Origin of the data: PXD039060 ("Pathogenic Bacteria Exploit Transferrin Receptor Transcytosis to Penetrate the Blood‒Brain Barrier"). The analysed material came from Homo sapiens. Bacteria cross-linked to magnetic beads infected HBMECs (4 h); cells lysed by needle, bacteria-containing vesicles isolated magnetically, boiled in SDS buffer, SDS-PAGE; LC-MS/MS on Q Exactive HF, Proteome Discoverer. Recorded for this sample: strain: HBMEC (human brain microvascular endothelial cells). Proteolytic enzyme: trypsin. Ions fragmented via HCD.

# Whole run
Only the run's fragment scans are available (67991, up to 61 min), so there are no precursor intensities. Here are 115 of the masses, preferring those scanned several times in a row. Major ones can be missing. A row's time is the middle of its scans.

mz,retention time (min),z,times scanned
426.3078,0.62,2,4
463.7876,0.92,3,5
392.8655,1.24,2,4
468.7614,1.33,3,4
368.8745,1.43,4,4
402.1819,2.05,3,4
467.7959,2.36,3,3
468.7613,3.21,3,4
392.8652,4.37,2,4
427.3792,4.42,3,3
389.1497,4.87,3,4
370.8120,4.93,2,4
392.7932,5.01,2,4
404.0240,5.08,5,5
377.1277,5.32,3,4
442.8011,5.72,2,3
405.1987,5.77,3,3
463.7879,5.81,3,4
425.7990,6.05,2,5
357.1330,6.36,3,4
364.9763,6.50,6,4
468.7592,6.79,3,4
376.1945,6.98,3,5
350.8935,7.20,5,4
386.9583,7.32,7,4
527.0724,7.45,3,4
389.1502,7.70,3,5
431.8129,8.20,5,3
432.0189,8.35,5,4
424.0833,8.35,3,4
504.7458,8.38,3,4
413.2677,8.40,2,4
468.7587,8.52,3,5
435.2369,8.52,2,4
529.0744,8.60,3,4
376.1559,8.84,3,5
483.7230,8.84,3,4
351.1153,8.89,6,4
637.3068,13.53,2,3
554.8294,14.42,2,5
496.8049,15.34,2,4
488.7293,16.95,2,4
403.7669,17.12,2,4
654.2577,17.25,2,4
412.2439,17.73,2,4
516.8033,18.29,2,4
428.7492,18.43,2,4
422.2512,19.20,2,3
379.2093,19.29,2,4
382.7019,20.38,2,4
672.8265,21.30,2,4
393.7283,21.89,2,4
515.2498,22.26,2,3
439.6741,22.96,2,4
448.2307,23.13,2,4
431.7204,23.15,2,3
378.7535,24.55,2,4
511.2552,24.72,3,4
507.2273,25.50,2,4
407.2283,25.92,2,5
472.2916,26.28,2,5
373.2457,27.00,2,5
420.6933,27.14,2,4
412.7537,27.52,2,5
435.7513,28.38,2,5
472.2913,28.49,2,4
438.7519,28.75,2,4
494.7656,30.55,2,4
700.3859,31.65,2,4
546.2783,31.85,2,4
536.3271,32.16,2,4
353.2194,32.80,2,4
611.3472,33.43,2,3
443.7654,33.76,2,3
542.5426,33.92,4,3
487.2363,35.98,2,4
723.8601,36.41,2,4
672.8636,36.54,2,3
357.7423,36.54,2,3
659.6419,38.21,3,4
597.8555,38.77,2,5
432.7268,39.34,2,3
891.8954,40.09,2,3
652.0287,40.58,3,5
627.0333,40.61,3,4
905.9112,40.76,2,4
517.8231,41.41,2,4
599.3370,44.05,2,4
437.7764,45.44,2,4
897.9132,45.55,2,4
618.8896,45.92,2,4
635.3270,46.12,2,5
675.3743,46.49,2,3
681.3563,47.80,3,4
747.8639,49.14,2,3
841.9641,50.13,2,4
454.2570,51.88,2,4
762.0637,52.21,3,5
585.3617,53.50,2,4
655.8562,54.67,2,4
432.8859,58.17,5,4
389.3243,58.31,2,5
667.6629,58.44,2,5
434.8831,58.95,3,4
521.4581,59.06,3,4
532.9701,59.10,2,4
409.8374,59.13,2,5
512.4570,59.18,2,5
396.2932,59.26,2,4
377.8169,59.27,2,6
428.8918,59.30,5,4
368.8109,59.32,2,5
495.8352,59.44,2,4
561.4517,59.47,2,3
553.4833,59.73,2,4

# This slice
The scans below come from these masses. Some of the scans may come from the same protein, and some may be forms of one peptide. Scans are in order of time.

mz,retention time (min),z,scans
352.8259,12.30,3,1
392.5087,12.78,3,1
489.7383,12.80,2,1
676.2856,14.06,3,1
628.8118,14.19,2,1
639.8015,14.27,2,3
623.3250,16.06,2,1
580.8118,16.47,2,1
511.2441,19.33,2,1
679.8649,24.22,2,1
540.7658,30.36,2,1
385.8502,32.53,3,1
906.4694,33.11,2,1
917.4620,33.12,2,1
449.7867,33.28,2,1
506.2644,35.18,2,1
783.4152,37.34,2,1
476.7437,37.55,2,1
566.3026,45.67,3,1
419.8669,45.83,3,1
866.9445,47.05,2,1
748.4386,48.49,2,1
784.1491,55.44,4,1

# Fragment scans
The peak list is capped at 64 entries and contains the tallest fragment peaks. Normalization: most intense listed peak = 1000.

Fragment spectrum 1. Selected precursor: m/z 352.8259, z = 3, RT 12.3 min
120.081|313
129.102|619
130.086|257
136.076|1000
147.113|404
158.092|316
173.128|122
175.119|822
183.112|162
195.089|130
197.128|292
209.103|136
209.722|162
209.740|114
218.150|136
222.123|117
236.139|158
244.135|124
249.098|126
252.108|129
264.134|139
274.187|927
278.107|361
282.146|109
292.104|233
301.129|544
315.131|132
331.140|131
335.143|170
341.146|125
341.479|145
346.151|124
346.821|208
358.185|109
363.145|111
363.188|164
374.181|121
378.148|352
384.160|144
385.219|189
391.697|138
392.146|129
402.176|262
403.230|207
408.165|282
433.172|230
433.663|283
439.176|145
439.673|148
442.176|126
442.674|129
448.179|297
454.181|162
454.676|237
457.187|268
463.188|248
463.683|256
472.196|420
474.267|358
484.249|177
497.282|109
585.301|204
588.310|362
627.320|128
Shortlist: {"LQSSEAEVR with a calcium ion in place of two protons (+37.947 Da); the site is not settled": "highly likely"}
From: Ribosome-binding protein 1 (RRBP1, Q9P2E9)
Fragment assignments: y1-NH3 (158.092), y1 (175.119), y2 (274.187), y8³⁺ (315.131), p-H2O³⁺ (346.821), y3-H2O (385.219), y3 (403.230), y7²⁺ (408.165), y8-H2O²⁺ (463.188), y8-NH3²⁺ (463.683), y8²⁺ (472.196), y4 (474.267)

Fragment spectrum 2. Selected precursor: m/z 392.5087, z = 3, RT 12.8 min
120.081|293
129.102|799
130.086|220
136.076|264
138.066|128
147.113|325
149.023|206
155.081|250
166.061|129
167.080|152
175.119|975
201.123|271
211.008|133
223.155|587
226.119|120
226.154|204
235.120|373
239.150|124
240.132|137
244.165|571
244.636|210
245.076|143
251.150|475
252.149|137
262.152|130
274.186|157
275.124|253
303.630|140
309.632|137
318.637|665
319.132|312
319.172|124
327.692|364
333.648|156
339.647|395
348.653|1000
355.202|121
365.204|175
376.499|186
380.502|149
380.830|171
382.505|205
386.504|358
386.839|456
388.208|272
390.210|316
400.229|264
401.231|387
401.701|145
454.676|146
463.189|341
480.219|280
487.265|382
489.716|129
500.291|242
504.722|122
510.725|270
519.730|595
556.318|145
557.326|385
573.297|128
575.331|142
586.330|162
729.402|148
Shortlist: {"HINDSAPEVR and a calcium ion in place of two protons (+37.947 Da), position not fixed by the fragments": "highly likely"}
From: Cytoskeleton-associated protein 5 (CKAP5, Q14008)
Fragment assignments: y1 (175.119), a2 (223.155), b2 (251.150), y2 (274.186), b5-H2O²⁺ (275.124), y6-H2O²⁺ (339.647), y6²⁺ (348.653), p-H2O³⁺ (386.504), p-H2O³⁺ 13C (386.839), y8-NH3²⁺ (454.676), y8²⁺ (463.189), b4 (480.219), y9-H2O²⁺ (510.725), y9²⁺ (519.730)

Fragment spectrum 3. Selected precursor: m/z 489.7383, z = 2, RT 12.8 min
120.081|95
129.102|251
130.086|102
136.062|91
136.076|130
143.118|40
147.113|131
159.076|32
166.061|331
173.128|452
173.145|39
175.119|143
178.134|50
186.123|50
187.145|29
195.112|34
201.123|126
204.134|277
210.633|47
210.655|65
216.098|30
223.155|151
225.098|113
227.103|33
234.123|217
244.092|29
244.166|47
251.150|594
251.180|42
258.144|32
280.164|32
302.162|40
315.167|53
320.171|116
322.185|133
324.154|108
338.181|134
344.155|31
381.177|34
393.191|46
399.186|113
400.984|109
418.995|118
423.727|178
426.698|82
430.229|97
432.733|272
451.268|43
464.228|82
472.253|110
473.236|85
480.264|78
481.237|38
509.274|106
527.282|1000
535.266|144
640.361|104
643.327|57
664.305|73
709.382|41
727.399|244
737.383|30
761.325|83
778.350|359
Shortlist: {"TVNEAASMR": "almost certain"}
From: Insulin-like growth factor 1 receptor (IGF1R, P08069)
Fragment assignments: a2 (173.128), y1 (175.119), b2 (201.123), b3 (315.167), y3 (393.191), y4 (464.228), y5 (535.266), y6 (664.305), y7-NH3 (761.325), y7 (778.350)
Probably mixed in: IHSLPPEGK/2 at m/z 489.27, with y1 (147.113), y2 (204.134), b2 (251.150), b3 (338.181), y4 (430.229), b4 (451.268), y5 (527.282), y6 (640.361), y7 (727.399)

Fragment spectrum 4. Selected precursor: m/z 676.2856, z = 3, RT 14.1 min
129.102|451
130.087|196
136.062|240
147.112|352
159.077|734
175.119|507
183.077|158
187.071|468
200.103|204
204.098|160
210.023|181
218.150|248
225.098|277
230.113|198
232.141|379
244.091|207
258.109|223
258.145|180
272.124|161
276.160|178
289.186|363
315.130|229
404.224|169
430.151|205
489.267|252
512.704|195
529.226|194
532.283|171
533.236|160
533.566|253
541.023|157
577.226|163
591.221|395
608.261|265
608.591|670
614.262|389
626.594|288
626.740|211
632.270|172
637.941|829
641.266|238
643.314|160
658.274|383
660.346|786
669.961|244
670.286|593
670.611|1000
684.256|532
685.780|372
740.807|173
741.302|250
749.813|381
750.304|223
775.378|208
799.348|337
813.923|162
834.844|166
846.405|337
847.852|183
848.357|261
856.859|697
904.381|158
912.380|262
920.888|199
Shortlist: {"DAQDVQASQAEADQQQTR and a calcium ion in place of two protons (+37.947 Da), position not fixed by the fragments": "highly likely"}
From: Ribosome-binding protein 1 (RRBP1, Q9P2E9)
Fragment assignments: a2 (159.077), y1 (175.119), b2 (187.071), internal AQ (200.103), internal QT (230.113), internal QD (244.091), b3 (315.130), y3 (404.224), b4 (430.151), b5 (529.226), y4 (532.283), y16³⁺ (614.262), y17³⁺ (637.941), y11-H2O²⁺ (641.266), y5-NH3 (643.314), y5 (660.346), p-H2O³⁺ (670.286), p-NH3³⁺ (670.611), y12²⁺ (685.780), y13-H2O²⁺ (740.807), y13-NH3²⁺ (741.302), y13²⁺ (749.813), y14²⁺ (799.348), y7 (846.405), y15-H2O²⁺ (847.852), y15-H2O²⁺ 13C (848.357), y15²⁺ (856.859), y16-NH3²⁺ (912.380), y16²⁺ (920.888)

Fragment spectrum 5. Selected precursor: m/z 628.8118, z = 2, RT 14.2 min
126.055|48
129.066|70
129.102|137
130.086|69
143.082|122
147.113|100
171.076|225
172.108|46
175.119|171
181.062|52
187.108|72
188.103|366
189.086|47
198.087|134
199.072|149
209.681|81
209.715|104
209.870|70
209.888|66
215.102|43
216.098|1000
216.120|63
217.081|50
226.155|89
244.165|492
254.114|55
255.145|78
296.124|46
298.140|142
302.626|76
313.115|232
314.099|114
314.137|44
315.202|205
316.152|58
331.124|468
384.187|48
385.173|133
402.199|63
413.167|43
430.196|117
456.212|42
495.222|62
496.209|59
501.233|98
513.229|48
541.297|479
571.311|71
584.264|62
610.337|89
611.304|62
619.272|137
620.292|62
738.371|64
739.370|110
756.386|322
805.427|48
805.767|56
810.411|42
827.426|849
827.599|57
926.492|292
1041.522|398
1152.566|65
Shortlist: {"NTDVAQSPEAPK": "almost certain"}
From: Ribosome-binding protein 1 (RRBP1, Q9P2E9)
Fragment assignments: y1-H2O (129.102), y1-NH3 (130.086), y1 (147.113), internal DV-CO (187.108), a2 (188.103), internal TD-CO (189.086), b2-H2O (198.087), b2-NH3 (199.072), internal DV (215.102), b2 (216.098), internal TD (217.081), y2-H2O (226.155), y2 (244.165), internal SPE-H2O (296.124), internal PEA (298.140), b3-H2O (313.115), b3-NH3 (314.099), internal SPE (314.137), y3 (315.202), internal TDV (316.152), b3 (331.124), internal AQSP (384.187), internal SPEA (385.173), a4 (402.199), b4-NH3 (413.167), b4 (430.196), b5 (501.233), y5 (541.297), y6-NH3 (611.304), p-NH3²⁺ (620.292), y7-H2O (738.371), y7 (756.386), y8 (827.426), y9 (926.492), y10 (1041.522)

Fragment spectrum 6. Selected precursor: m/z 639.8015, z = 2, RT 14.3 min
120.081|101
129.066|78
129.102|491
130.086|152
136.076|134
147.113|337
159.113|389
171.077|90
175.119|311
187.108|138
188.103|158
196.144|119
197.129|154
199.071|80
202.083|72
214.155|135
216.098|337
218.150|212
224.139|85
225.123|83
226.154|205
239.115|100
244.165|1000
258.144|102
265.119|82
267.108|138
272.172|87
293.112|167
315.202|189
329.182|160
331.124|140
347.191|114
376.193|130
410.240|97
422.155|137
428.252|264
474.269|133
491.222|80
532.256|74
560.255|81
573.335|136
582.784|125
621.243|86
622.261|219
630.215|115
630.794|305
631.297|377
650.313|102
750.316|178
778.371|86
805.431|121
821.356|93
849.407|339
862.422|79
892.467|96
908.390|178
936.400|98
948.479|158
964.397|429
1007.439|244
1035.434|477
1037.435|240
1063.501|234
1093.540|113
Relative to scan 5, the neutral mass is about 21.98 Da heavier. Shared peaks include that scan's b2, b3, y1, y2 and y3. Moved by the same mass: that scan's y7 to 778.371, y8 to 849.407, y9 to 948.479, y10 to 1063.501.
Shortlist: {"NTDVAQSPEAPK plus a sodium ion in place of a proton (+21.982 Da), site not determined": "highly likely"}
From: Ribosome-binding protein 1 (RRBP1, Q9P2E9)
Fragment assignments: y1-H2O (129.102), y1-NH3 (130.086), y1 (147.113), a2 (188.103), b2-NH3 (199.071), b2 (216.098), y2-H2O (226.154), y2 (244.165), y3 (315.202), b3 (331.124), y10²⁺ (532.256), y11²⁺ (582.784), p-H2O²⁺ (630.794), p-H2O²⁺ 13C (631.297), y6 (650.313), y7 (778.371), y8 (849.407), a9 (936.400), y9 (948.479), b9 (964.397), a10 (1007.439), b10 (1035.434), y10 (1063.501)

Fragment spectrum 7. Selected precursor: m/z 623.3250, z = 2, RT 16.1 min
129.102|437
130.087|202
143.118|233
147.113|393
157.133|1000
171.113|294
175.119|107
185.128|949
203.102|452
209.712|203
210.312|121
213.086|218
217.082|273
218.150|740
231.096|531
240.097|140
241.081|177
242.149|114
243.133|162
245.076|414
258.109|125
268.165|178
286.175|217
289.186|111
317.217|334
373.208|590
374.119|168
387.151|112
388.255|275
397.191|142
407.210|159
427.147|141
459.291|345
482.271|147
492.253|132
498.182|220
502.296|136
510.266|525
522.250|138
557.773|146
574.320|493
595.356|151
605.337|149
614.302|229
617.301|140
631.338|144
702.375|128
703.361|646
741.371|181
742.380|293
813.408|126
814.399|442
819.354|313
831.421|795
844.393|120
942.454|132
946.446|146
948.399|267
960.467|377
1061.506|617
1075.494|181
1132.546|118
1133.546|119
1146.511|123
Shortlist: {"LATEQEDAAVAK": "almost certain"}
From: Ribosome-binding protein 1 (RRBP1, Q9P2E9)
Fragment assignments: y1-H2O (129.102), y1-NH3 (130.087), internal AV-CO (143.118), y1 (147.113), a2 (157.133), internal AV (171.113), b2 (185.128), internal TE-CO (203.102), internal TE-H2O (213.086), internal ED-CO (217.082), y2 (218.150), internal TE (231.096), internal EQ-H2O (240.097), internal AAV (242.149), internal ED (245.076), internal EQ (258.109), b3-H2O (268.165), b3 (286.175), y3 (317.217), internal EQE (387.151), y4 (388.255), y8-H2O²⁺ (407.210), y5 (459.291), y10-H2O²⁺ (522.250), y11-H2O²⁺ (557.773), y6 (574.320), y7 (703.361), y8-H2O (813.408), y8-NH3 (814.399), y8 (831.421), y9-H2O (942.454), y9 (960.467), y10 (1061.506), y11 (1132.546), y11 13C (1133.546)

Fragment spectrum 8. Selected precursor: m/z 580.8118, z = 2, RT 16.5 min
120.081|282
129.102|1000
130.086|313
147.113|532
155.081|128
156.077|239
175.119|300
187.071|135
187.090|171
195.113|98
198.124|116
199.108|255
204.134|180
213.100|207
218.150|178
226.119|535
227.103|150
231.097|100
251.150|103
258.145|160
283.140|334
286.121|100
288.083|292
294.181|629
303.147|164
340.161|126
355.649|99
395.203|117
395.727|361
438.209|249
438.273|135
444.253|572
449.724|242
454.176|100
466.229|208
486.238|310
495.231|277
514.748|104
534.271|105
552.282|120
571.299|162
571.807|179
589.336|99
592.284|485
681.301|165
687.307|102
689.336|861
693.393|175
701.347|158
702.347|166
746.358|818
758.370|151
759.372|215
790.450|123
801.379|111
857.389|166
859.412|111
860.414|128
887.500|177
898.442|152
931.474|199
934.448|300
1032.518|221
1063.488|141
Shortlist: {"KTGQLDELEK": "highly likely"}
From: Mothers against decapentaplegic homolog 3 (SMAD3, P84022)
Fragment assignments: y1-H2O (129.102), y1-NH3 (130.086), y1 (147.113), y2-H2O (258.145), p-H2O²⁺ (571.807), y8 (931.474), y9 (1032.518)

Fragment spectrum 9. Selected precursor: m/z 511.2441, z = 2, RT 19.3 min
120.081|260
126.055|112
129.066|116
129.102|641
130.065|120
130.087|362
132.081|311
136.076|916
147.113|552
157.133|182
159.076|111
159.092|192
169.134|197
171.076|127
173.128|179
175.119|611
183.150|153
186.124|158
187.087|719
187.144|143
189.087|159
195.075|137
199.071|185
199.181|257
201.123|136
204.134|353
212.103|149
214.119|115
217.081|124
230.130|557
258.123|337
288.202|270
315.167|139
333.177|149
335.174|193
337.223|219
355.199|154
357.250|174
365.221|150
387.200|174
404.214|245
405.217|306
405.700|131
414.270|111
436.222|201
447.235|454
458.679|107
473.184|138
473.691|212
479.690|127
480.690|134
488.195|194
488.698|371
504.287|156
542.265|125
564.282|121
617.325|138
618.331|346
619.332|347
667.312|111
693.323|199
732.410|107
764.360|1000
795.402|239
Shortlist: {"AWAEQTGMK": "almost certain"}
From: Cytoskeleton-associated protein 5 (CKAP5, Q14008)
Fragment assignments: y1-H2O (129.102), y1-NH3 (130.087), y1 (147.113), imm. W (159.092), a2 (230.130), b2 (258.123), y3 (335.174), y4 (436.222), y5 (564.282), y6 (693.323), y7 (764.360)

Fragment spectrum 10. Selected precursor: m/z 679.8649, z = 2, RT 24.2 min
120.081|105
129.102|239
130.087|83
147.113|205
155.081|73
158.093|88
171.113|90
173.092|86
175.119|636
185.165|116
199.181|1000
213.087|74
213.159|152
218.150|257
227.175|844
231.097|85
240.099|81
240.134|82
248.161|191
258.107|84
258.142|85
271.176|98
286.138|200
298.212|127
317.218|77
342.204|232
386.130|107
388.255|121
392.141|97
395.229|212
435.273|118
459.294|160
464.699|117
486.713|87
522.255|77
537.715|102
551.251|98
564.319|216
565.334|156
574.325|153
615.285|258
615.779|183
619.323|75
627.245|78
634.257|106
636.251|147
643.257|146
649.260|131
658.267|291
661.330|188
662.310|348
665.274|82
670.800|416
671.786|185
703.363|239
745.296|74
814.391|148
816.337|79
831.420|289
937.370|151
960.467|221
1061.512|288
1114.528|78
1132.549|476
Compared with scan 7, the neutral mass is about 113.08 Da heavier. The peaks in common include scan 7's y4, y5, y6, y7, y8, y9, y10 and y11. Shifted by that mass: scan 7's b2 to 298.212 (b3 here).
Shortlist: {"LLATEQEDAAVAK": "almost certain"}
From: Ribosome-binding protein 1 (RRBP1, Q9P2E9)
Fragment assignments: y1-H2O (129.102), y1-NH3 (130.087), y1 (147.113), internal AT-H2O (155.081), internal AV (171.113), internal AT (173.092), a2 (199.181), internal TE-H2O (213.087), y2 (218.150), b2 (227.175), internal TE (231.097), internal EQ-H2O (240.099), internal EQ (258.107), b3 (298.212), y3 (317.218), y4 (388.255), y5 (459.294), y10-H2O²⁺ (522.255), y6 (574.325), y7 (703.363), y8-NH3 (814.391), y8 (831.420), y9 (960.467), y10 (1061.512), y11-H2O (1114.528), y11 (1132.549)

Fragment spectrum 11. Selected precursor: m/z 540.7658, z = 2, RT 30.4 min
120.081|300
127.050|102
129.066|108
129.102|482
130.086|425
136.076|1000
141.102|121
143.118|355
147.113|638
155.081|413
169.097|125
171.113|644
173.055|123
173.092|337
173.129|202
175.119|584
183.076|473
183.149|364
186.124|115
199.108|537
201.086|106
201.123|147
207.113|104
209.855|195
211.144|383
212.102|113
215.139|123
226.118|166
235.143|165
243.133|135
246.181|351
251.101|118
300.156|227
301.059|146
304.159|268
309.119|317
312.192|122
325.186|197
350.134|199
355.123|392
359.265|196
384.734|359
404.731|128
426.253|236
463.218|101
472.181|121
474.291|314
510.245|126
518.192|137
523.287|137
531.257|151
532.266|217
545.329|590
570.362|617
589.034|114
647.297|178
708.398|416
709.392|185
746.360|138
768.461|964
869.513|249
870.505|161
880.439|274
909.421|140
Shortlist: {"EAGDYADLVK": "almost certain"}
From: Cytoskeleton-associated protein 5 (CKAP5, Q14008)
Fragment assignments: y1-H2O (129.102), y1-NH3 (130.086), imm. Y (136.076), y1 (147.113), a2 (173.092), b2-H2O (183.076), b2 (201.086), y2 (246.181), internal ADL (300.156), internal DYA (350.134), b4-H2O (355.123), y3 (359.265), internal YADL (463.218), y4 (474.291), b5-H2O (518.192), y5 (545.329), y6 (708.398), y8 (880.439)

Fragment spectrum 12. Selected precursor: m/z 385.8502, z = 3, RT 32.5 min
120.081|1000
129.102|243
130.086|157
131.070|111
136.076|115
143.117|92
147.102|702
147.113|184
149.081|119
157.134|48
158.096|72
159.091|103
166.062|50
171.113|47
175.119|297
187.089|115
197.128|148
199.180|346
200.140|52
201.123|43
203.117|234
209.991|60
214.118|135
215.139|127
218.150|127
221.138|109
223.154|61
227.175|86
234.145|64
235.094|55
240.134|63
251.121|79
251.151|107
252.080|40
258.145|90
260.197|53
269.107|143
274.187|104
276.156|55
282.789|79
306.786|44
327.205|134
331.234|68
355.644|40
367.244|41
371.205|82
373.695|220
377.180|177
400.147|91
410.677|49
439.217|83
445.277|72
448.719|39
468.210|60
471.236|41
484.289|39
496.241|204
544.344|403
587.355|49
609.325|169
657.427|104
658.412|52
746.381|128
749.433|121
Shortlist: {"FMMHLGYEK": "almost certain"}
From: Cytoskeleton-associated protein 5 (CKAP5, Q14008)
Fragment assignments: imm. F (120.081), y1-H2O (129.102), y1-NH3 (130.086), imm. Y (136.076), y1 (147.113), a2 (251.121), y2-H2O (258.145), y2 (276.156), y6²⁺ (373.695), internal MMH (400.147), y3 (439.217), internal HLGY (471.236), y4 (496.241), y5 (609.325), y6 (746.381)

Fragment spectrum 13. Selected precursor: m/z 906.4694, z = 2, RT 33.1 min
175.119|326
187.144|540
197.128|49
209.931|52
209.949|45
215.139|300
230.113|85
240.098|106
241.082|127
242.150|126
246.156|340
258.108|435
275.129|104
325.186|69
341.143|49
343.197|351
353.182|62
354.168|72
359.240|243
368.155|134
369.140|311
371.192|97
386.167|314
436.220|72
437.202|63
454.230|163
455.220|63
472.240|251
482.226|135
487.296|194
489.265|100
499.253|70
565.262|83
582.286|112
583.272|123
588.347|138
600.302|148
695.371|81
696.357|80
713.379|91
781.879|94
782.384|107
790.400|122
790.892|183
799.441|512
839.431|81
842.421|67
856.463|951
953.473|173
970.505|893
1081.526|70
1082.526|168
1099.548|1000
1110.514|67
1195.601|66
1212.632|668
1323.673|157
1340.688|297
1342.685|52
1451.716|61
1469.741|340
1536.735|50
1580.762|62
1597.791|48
Shortlist: {"TLQEQLENGPNTQLAR": "almost certain"}
From: Ribosome-binding protein 1 (RRBP1, Q9P2E9)
Fragment assignments: y1 (175.119), a2 (187.144), b2-H2O (197.128), b2 (215.139), internal TQ (230.113), internal QE-H2O (240.098), internal LQ (242.150), y2 (246.156), internal QE (258.108), b3-H2O (325.186), b3 (343.197), internal LQE-H2O (353.182), y3 (359.240), internal QEQ-H2O (368.155), internal LQE (371.192), internal QEQ (386.167), b4-H2O (454.230), b4 (472.240), y4 (487.296), internal LQEQ (499.253), b5-H2O (582.286), b5-NH3 (583.272), y5 (588.347), b5 (600.302), b6-H2O (695.371), b6-NH3 (696.357), b6 (713.379), y14-H2O²⁺ (790.400), y14-NH3²⁺ (790.892), y7 (799.441), y8-NH3 (839.431), b7 (842.421), y8 (856.463), y9-NH3 (953.473), y9 (970.505), y10-NH3 (1082.526), y10 (1099.548), y11-NH3 (1195.601), y11 (1212.632), y12-NH3 (1323.673), y12 (1340.688), y13-H2O (1451.716), y13 (1469.741), y14-NH3 (1580.762), y14 (1597.791)

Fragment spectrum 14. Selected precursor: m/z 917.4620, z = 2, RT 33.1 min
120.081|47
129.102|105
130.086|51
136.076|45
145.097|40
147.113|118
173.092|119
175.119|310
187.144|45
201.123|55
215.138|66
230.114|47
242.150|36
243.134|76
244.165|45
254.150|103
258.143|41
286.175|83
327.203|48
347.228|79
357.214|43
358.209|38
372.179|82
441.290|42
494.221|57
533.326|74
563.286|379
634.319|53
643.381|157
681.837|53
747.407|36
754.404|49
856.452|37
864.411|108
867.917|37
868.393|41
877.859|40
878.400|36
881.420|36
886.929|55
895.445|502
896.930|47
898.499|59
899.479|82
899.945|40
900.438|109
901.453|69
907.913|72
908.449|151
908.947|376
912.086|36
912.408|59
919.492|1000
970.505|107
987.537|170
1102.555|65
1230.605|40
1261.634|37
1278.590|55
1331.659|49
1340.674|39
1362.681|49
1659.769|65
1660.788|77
Shortlist: no confident match

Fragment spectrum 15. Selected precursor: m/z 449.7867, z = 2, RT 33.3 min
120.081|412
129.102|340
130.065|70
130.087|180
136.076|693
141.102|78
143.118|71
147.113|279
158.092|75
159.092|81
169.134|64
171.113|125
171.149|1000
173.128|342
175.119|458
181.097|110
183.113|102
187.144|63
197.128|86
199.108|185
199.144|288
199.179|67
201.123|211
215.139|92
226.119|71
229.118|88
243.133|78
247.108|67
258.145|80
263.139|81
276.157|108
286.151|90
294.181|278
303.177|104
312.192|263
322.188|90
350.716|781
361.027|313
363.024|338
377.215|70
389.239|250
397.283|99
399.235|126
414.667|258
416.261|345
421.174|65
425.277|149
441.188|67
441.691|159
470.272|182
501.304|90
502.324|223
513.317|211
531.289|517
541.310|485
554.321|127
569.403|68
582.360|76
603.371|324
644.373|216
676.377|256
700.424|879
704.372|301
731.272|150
Shortlist: {"VVPTILEK": "almost certain"}
From: Cytoskeleton-associated protein 5 (CKAP5, Q14008)
Fragment assignments: y1-H2O (129.102), y1-NH3 (130.087), y1 (147.113), a2 (171.149), b2 (199.144), y2-H2O (258.145), y2 (276.157), internal PTI-H2O (294.181), internal PTI (312.192), y6²⁺ (350.716), y3 (389.239), internal PTIL (425.277), y4 (502.324), internal PTILE (554.321), y5 (603.371), y6 (700.424)

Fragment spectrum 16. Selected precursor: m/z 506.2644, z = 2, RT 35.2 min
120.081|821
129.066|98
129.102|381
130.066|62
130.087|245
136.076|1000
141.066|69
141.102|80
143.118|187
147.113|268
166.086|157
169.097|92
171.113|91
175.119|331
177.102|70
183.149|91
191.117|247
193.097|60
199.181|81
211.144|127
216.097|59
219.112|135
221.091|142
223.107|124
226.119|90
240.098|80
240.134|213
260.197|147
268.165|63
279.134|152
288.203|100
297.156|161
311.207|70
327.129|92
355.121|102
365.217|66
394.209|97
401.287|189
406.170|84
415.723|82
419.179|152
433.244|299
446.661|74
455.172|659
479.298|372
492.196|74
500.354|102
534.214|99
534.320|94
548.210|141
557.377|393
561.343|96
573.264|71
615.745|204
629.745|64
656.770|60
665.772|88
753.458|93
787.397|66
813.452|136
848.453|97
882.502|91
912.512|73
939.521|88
Shortlist: {"YGTEKPLGF": "highly likely"}
From: Partitioning defective 6 homolog beta (PARD6B, Q9BYG5)
Fragment assignments: imm. F (120.081), imm. Y (136.076), y1 (166.086), a2 (193.097), b2 (221.091), y2 (223.107), internal PLG (268.165), y8-H2O²⁺ (415.723), y4 (433.244), y5 (561.343), y8 (848.453)

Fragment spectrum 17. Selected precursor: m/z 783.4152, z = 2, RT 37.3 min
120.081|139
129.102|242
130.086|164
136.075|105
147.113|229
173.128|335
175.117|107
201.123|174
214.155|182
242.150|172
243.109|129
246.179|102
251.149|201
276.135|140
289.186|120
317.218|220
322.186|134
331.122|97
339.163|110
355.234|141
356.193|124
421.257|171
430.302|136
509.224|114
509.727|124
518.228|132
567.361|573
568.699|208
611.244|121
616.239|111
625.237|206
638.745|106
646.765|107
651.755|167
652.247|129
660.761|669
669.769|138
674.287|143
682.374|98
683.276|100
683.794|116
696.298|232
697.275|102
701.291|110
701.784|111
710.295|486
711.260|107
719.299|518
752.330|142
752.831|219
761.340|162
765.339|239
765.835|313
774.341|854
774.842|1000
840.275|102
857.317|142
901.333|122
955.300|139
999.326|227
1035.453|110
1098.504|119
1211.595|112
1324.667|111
Shortlist: {"QLLLESQSQLDAAK with a sodium ion in place of a proton (+21.982 Da); the site is not settled": "about even"}
From: Ribosome-binding protein 1 (RRBP1, Q9P2E9), if the peptide is right
Fragment assignments: y1-H2O (129.102), y1-NH3 (130.086), y1 (147.113), y2-NH3 (201.123), a2 (214.155), b2 (242.150), y3 (289.186), b3 (355.234), y10 (1098.504), y11 (1211.595), y12 (1324.667)

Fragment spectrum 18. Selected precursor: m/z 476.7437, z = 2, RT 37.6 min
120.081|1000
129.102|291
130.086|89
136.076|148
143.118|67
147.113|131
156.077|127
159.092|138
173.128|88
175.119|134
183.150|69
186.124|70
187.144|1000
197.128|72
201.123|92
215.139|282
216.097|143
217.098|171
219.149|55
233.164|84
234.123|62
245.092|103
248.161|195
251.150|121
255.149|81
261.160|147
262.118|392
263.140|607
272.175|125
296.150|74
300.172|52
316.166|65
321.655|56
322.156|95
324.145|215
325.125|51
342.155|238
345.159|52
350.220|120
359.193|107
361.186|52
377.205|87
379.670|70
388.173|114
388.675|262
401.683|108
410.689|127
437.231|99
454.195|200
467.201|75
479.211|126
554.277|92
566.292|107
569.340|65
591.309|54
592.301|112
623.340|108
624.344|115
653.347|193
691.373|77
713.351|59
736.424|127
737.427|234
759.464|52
Shortlist: {"FNVLHWH": "almost certain"}
From: Beta-hexosaminidase subunit beta (HEXB, P07686)
Fragment assignments: imm. F (120.081), y1 (156.077), imm. W (159.092), a2 (234.123), b2-NH3 (245.092), b2 (262.118), y2-H2O (324.145), y2 (342.155), internal VLH (350.220), b3 (361.186), internal LHW (437.231), y3 (479.211), y4 (592.301), y5 (691.373)

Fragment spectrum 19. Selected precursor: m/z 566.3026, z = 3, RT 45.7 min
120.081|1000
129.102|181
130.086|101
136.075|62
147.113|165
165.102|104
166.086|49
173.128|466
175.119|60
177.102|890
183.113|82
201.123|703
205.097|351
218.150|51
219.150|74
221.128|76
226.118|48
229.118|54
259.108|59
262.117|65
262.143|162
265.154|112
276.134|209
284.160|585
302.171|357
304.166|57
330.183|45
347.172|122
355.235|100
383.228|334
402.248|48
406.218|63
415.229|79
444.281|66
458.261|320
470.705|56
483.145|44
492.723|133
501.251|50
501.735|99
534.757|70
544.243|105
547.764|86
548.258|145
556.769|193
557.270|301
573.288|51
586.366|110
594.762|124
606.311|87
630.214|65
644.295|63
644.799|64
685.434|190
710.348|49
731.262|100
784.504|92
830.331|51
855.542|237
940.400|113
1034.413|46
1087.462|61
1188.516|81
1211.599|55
Shortlist: {"ISATLPHEILEMTNK": "less likely"}
From: Eukaryotic initiation factor 4A-III (EIF4A3, P38919), if the peptide is right
Fragment assignments: y1-H2O (129.102), y1-NH3 (130.086), y1 (147.113), a2 (173.128), b2-H2O (183.113), b2 (201.123), y10²⁺ (606.311), y10 (1211.599)

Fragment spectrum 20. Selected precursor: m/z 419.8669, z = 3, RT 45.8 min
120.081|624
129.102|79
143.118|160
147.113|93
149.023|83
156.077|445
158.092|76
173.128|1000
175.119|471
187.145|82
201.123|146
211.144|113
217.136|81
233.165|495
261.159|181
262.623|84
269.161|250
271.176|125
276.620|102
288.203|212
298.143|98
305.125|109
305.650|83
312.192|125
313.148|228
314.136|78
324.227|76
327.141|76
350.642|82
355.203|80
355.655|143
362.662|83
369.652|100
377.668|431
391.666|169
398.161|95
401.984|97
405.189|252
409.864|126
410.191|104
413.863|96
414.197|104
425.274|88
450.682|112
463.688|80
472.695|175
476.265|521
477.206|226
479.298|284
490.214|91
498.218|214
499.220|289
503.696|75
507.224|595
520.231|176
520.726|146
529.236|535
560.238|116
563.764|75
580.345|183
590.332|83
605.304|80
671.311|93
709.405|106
Shortlist: {"SILAETEGMLR with a calcium ion in place of two protons (+37.947 Da); the site is not settled": "highly likely"}
From: Ribosome-binding protein 1 (RRBP1, Q9P2E9)
Fragment assignments: y1-NH3 (158.092), a2 (173.128), y1 (175.119), b2 (201.123), y2-NH3 (271.176), y2 (288.203), p-H2O³⁺ (413.863), p-H2O³⁺ 13C (414.197), y8-H2O²⁺ (463.688), y8²⁺ (472.695), y4 (476.265), y9-H2O²⁺ (520.231), y9-NH3²⁺ (520.726), y9²⁺ (529.236), y5 (605.304)

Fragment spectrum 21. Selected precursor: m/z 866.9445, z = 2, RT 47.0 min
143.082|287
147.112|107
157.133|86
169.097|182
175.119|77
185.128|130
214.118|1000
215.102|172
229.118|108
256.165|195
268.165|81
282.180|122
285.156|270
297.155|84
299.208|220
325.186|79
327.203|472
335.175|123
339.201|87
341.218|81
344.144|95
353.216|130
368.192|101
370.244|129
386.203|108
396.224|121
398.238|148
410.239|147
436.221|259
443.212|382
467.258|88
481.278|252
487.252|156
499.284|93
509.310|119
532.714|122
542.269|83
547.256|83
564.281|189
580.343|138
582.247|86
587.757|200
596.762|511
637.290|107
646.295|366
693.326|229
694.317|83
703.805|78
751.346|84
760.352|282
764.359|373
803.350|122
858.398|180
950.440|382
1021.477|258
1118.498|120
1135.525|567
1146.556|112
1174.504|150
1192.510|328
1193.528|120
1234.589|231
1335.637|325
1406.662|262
Relative to scan 9, the neutral mass is about 711.40 Da heavier. Recurring here: that scan's y1, y3, y4, y5, y6 and y7.
Shortlist: {"AAALATVNAWAEQTGMK": "almost certain"}
From: Cytoskeleton-associated protein 5 (CKAP5, Q14008)
Fragment assignments: b2 (143.082), y1 (147.112), internal AL-CO (157.133), internal AL (185.128), b3 (214.118), internal AAL (256.165), internal VNA (285.156), a4 (299.208), b4 (327.203), y3 (335.175), a5 (370.244), internal ATVN (386.203), b5 (398.238), y4 (436.221), b6-H2O (481.278), b6 (499.284), y5-NH3 (547.256), y5 (564.281), b7-H2O (580.343), y6 (693.326), y7 (764.359), y8 (950.440), y9 (1021.477), y10-NH3 (1118.498), y10 (1135.525), y11 (1234.589), y12 (1335.637), y13 (1406.662)

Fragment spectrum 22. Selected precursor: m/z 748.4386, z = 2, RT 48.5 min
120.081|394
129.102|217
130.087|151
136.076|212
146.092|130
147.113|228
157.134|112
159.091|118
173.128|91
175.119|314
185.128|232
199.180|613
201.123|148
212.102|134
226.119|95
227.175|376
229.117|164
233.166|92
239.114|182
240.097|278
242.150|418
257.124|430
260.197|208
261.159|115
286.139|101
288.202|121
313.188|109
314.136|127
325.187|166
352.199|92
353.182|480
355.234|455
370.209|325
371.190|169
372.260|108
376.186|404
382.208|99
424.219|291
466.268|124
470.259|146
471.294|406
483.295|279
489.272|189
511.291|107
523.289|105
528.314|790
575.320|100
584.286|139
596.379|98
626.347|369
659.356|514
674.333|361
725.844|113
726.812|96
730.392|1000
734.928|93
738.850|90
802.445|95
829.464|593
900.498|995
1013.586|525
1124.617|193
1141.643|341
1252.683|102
Shortlist: {"ILQQLAVAMGPNIK": "almost certain"}
From: Cytoskeleton-associated protein 5 (CKAP5, Q14008)
Fragment assignments: y1-H2O (129.102), y1-NH3 (130.087), y1 (147.113), internal LA-CO (157.134), internal LA (185.128), a2 (199.180), internal PN (212.102), b2 (227.175), internal LQ (242.150), internal QQ (257.124), y2 (260.197), internal QLA (313.188), internal PNI (325.187), b3 (355.234), internal LQQ (370.209), internal GPNI (382.208), b4-NH3 (466.268), y4 (471.294), b4 (483.295), y5-NH3 (511.291), y5 (528.314), b5 (596.379), y6 (659.356), y7 (730.392), y8 (829.464), y9 (900.498), y10 (1013.586), y11-NH3 (1124.617), y11 (1141.643), y12-NH3 (1252.683)

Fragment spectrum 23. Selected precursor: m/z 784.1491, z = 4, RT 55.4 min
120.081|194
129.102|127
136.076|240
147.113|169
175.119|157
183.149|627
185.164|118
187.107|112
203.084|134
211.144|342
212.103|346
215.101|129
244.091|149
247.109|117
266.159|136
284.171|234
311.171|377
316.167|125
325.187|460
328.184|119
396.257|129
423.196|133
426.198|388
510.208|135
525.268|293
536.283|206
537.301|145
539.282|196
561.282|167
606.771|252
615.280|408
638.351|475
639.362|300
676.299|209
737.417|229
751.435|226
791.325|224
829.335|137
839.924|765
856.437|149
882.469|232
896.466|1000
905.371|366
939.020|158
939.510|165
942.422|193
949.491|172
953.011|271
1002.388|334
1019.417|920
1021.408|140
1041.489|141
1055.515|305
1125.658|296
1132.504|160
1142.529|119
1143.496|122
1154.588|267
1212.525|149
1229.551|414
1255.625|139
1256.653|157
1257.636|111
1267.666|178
Shortlist: {"IPNVDVLVGYADIHGDLLPINNDDNYHK": "almost certain"}
From: Partitioning defective 6 homolog beta (PARD6B, Q9BYG5)
Fragment assignments: y1-H2O (129.102), imm. Y (136.076), y1 (147.113), a2 (183.149), internal VD-CO (187.107), b2 (211.144), internal PN (212.103), internal VD (215.101), y2-H2O (266.159), y2 (284.171), internal PNV (311.171), b3 (325.187), internal DVL (328.184), internal DIHG (423.196), internal PNVD (426.198), y8²⁺ (510.208), internal PNVDV (525.268), b5 (539.282), y4 (561.282), y10-NH3²⁺ (606.771), y10²⁺ (615.280), b6 (638.351), y5 (676.299), b7 (751.435), y6 (791.325), b16²⁺ (839.924), b17²⁺ (896.466), y7 (905.371), b18²⁺ (953.011), y8-NH3 (1002.388), y8 (1019.417), y9 (1132.504), y20²⁺ (1142.529), y10-NH3 (1212.525), y10 (1229.551), b12 (1256.653)

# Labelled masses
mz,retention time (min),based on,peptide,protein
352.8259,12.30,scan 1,"LQSSEAEVR plus a calcium ion in place of two protons (+37.947 Da), site not determined",RRBP1
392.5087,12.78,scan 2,"HINDSAPEVR, carrying a calcium ion in place of two protons (+37.947 Da) at an undetermined site",CKAP5
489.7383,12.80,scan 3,TVNEAASMR,IGF1R
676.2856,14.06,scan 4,DAQDVQASQAEADQQQTR with a calcium ion in place of two protons (+37.947 Da) (unlocalised),RRBP1
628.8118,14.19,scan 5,NTDVAQSPEAPK,RRBP1
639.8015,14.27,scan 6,NTDVAQSPEAPK + a sodium ion in place of a proton (+21.982 Da) (site open),RRBP1
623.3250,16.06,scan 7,LATEQEDAAVAK,RRBP1
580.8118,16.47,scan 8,KTGQLDELEK,SMAD3
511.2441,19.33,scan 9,AWAEQTGMK,CKAP5
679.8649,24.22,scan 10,LLATEQEDAAVAK,RRBP1
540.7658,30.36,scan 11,EAGDYADLVK,CKAP5
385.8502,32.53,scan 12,FMMHLGYEK,CKAP5
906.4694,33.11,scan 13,TLQEQLENGPNTQLAR,RRBP1
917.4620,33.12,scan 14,unknown,-
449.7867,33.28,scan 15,VVPTILEK,CKAP5
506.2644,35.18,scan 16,YGTEKPLGF,PARD6B
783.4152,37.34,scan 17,"QLLLESQSQLDAAK plus a sodium ion in place of a proton (+21.982 Da), site not determined (only a guess)","RRBP1, if the peptide is right"
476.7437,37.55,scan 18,FNVLHWH,HEXB
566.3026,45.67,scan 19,ISATLPHEILEMTNK (only a guess),"EIF4A3, if the peptide is right"
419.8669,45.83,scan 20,SILAETEGMLR + a calcium ion in place of two protons (+37.947 Da) (site open),RRBP1
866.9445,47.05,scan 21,AAALATVNAWAEQTGMK,CKAP5
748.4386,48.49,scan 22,ILQQLAVAMGPNIK,CKAP5
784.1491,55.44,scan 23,IPNVDVLVGYADIHGDLLPINNDDNYHK,PARD6B

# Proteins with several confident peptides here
- Scans 1, 4, 5, 6, 7, 10, 13 and 20: 7 peptides of Ribosome-binding protein 1 (RRBP1, Q9P2E9). These scans cover residues 609-620, 708-720, 782-797, 922-930, 971-988 and 1133-1143 of its 1410 residues. Scan 17 may belong here too.
- Scans 2, 9, 11, 12, 15, 21 and 22: 7 peptides of Cytoskeleton-associated protein 5 (CKAP5, Q14008). These scans cover residues 313-322, 362-369, 447-456, 923-936, 959-975 and 1045-1053 of its 2032 residues.
- Scans 16 and 23: 2 peptides of Partitioning defective 6 homolog beta (PARD6B, Q9BYG5). These scans cover residues 53-80 and 163-171 of its 372 residues.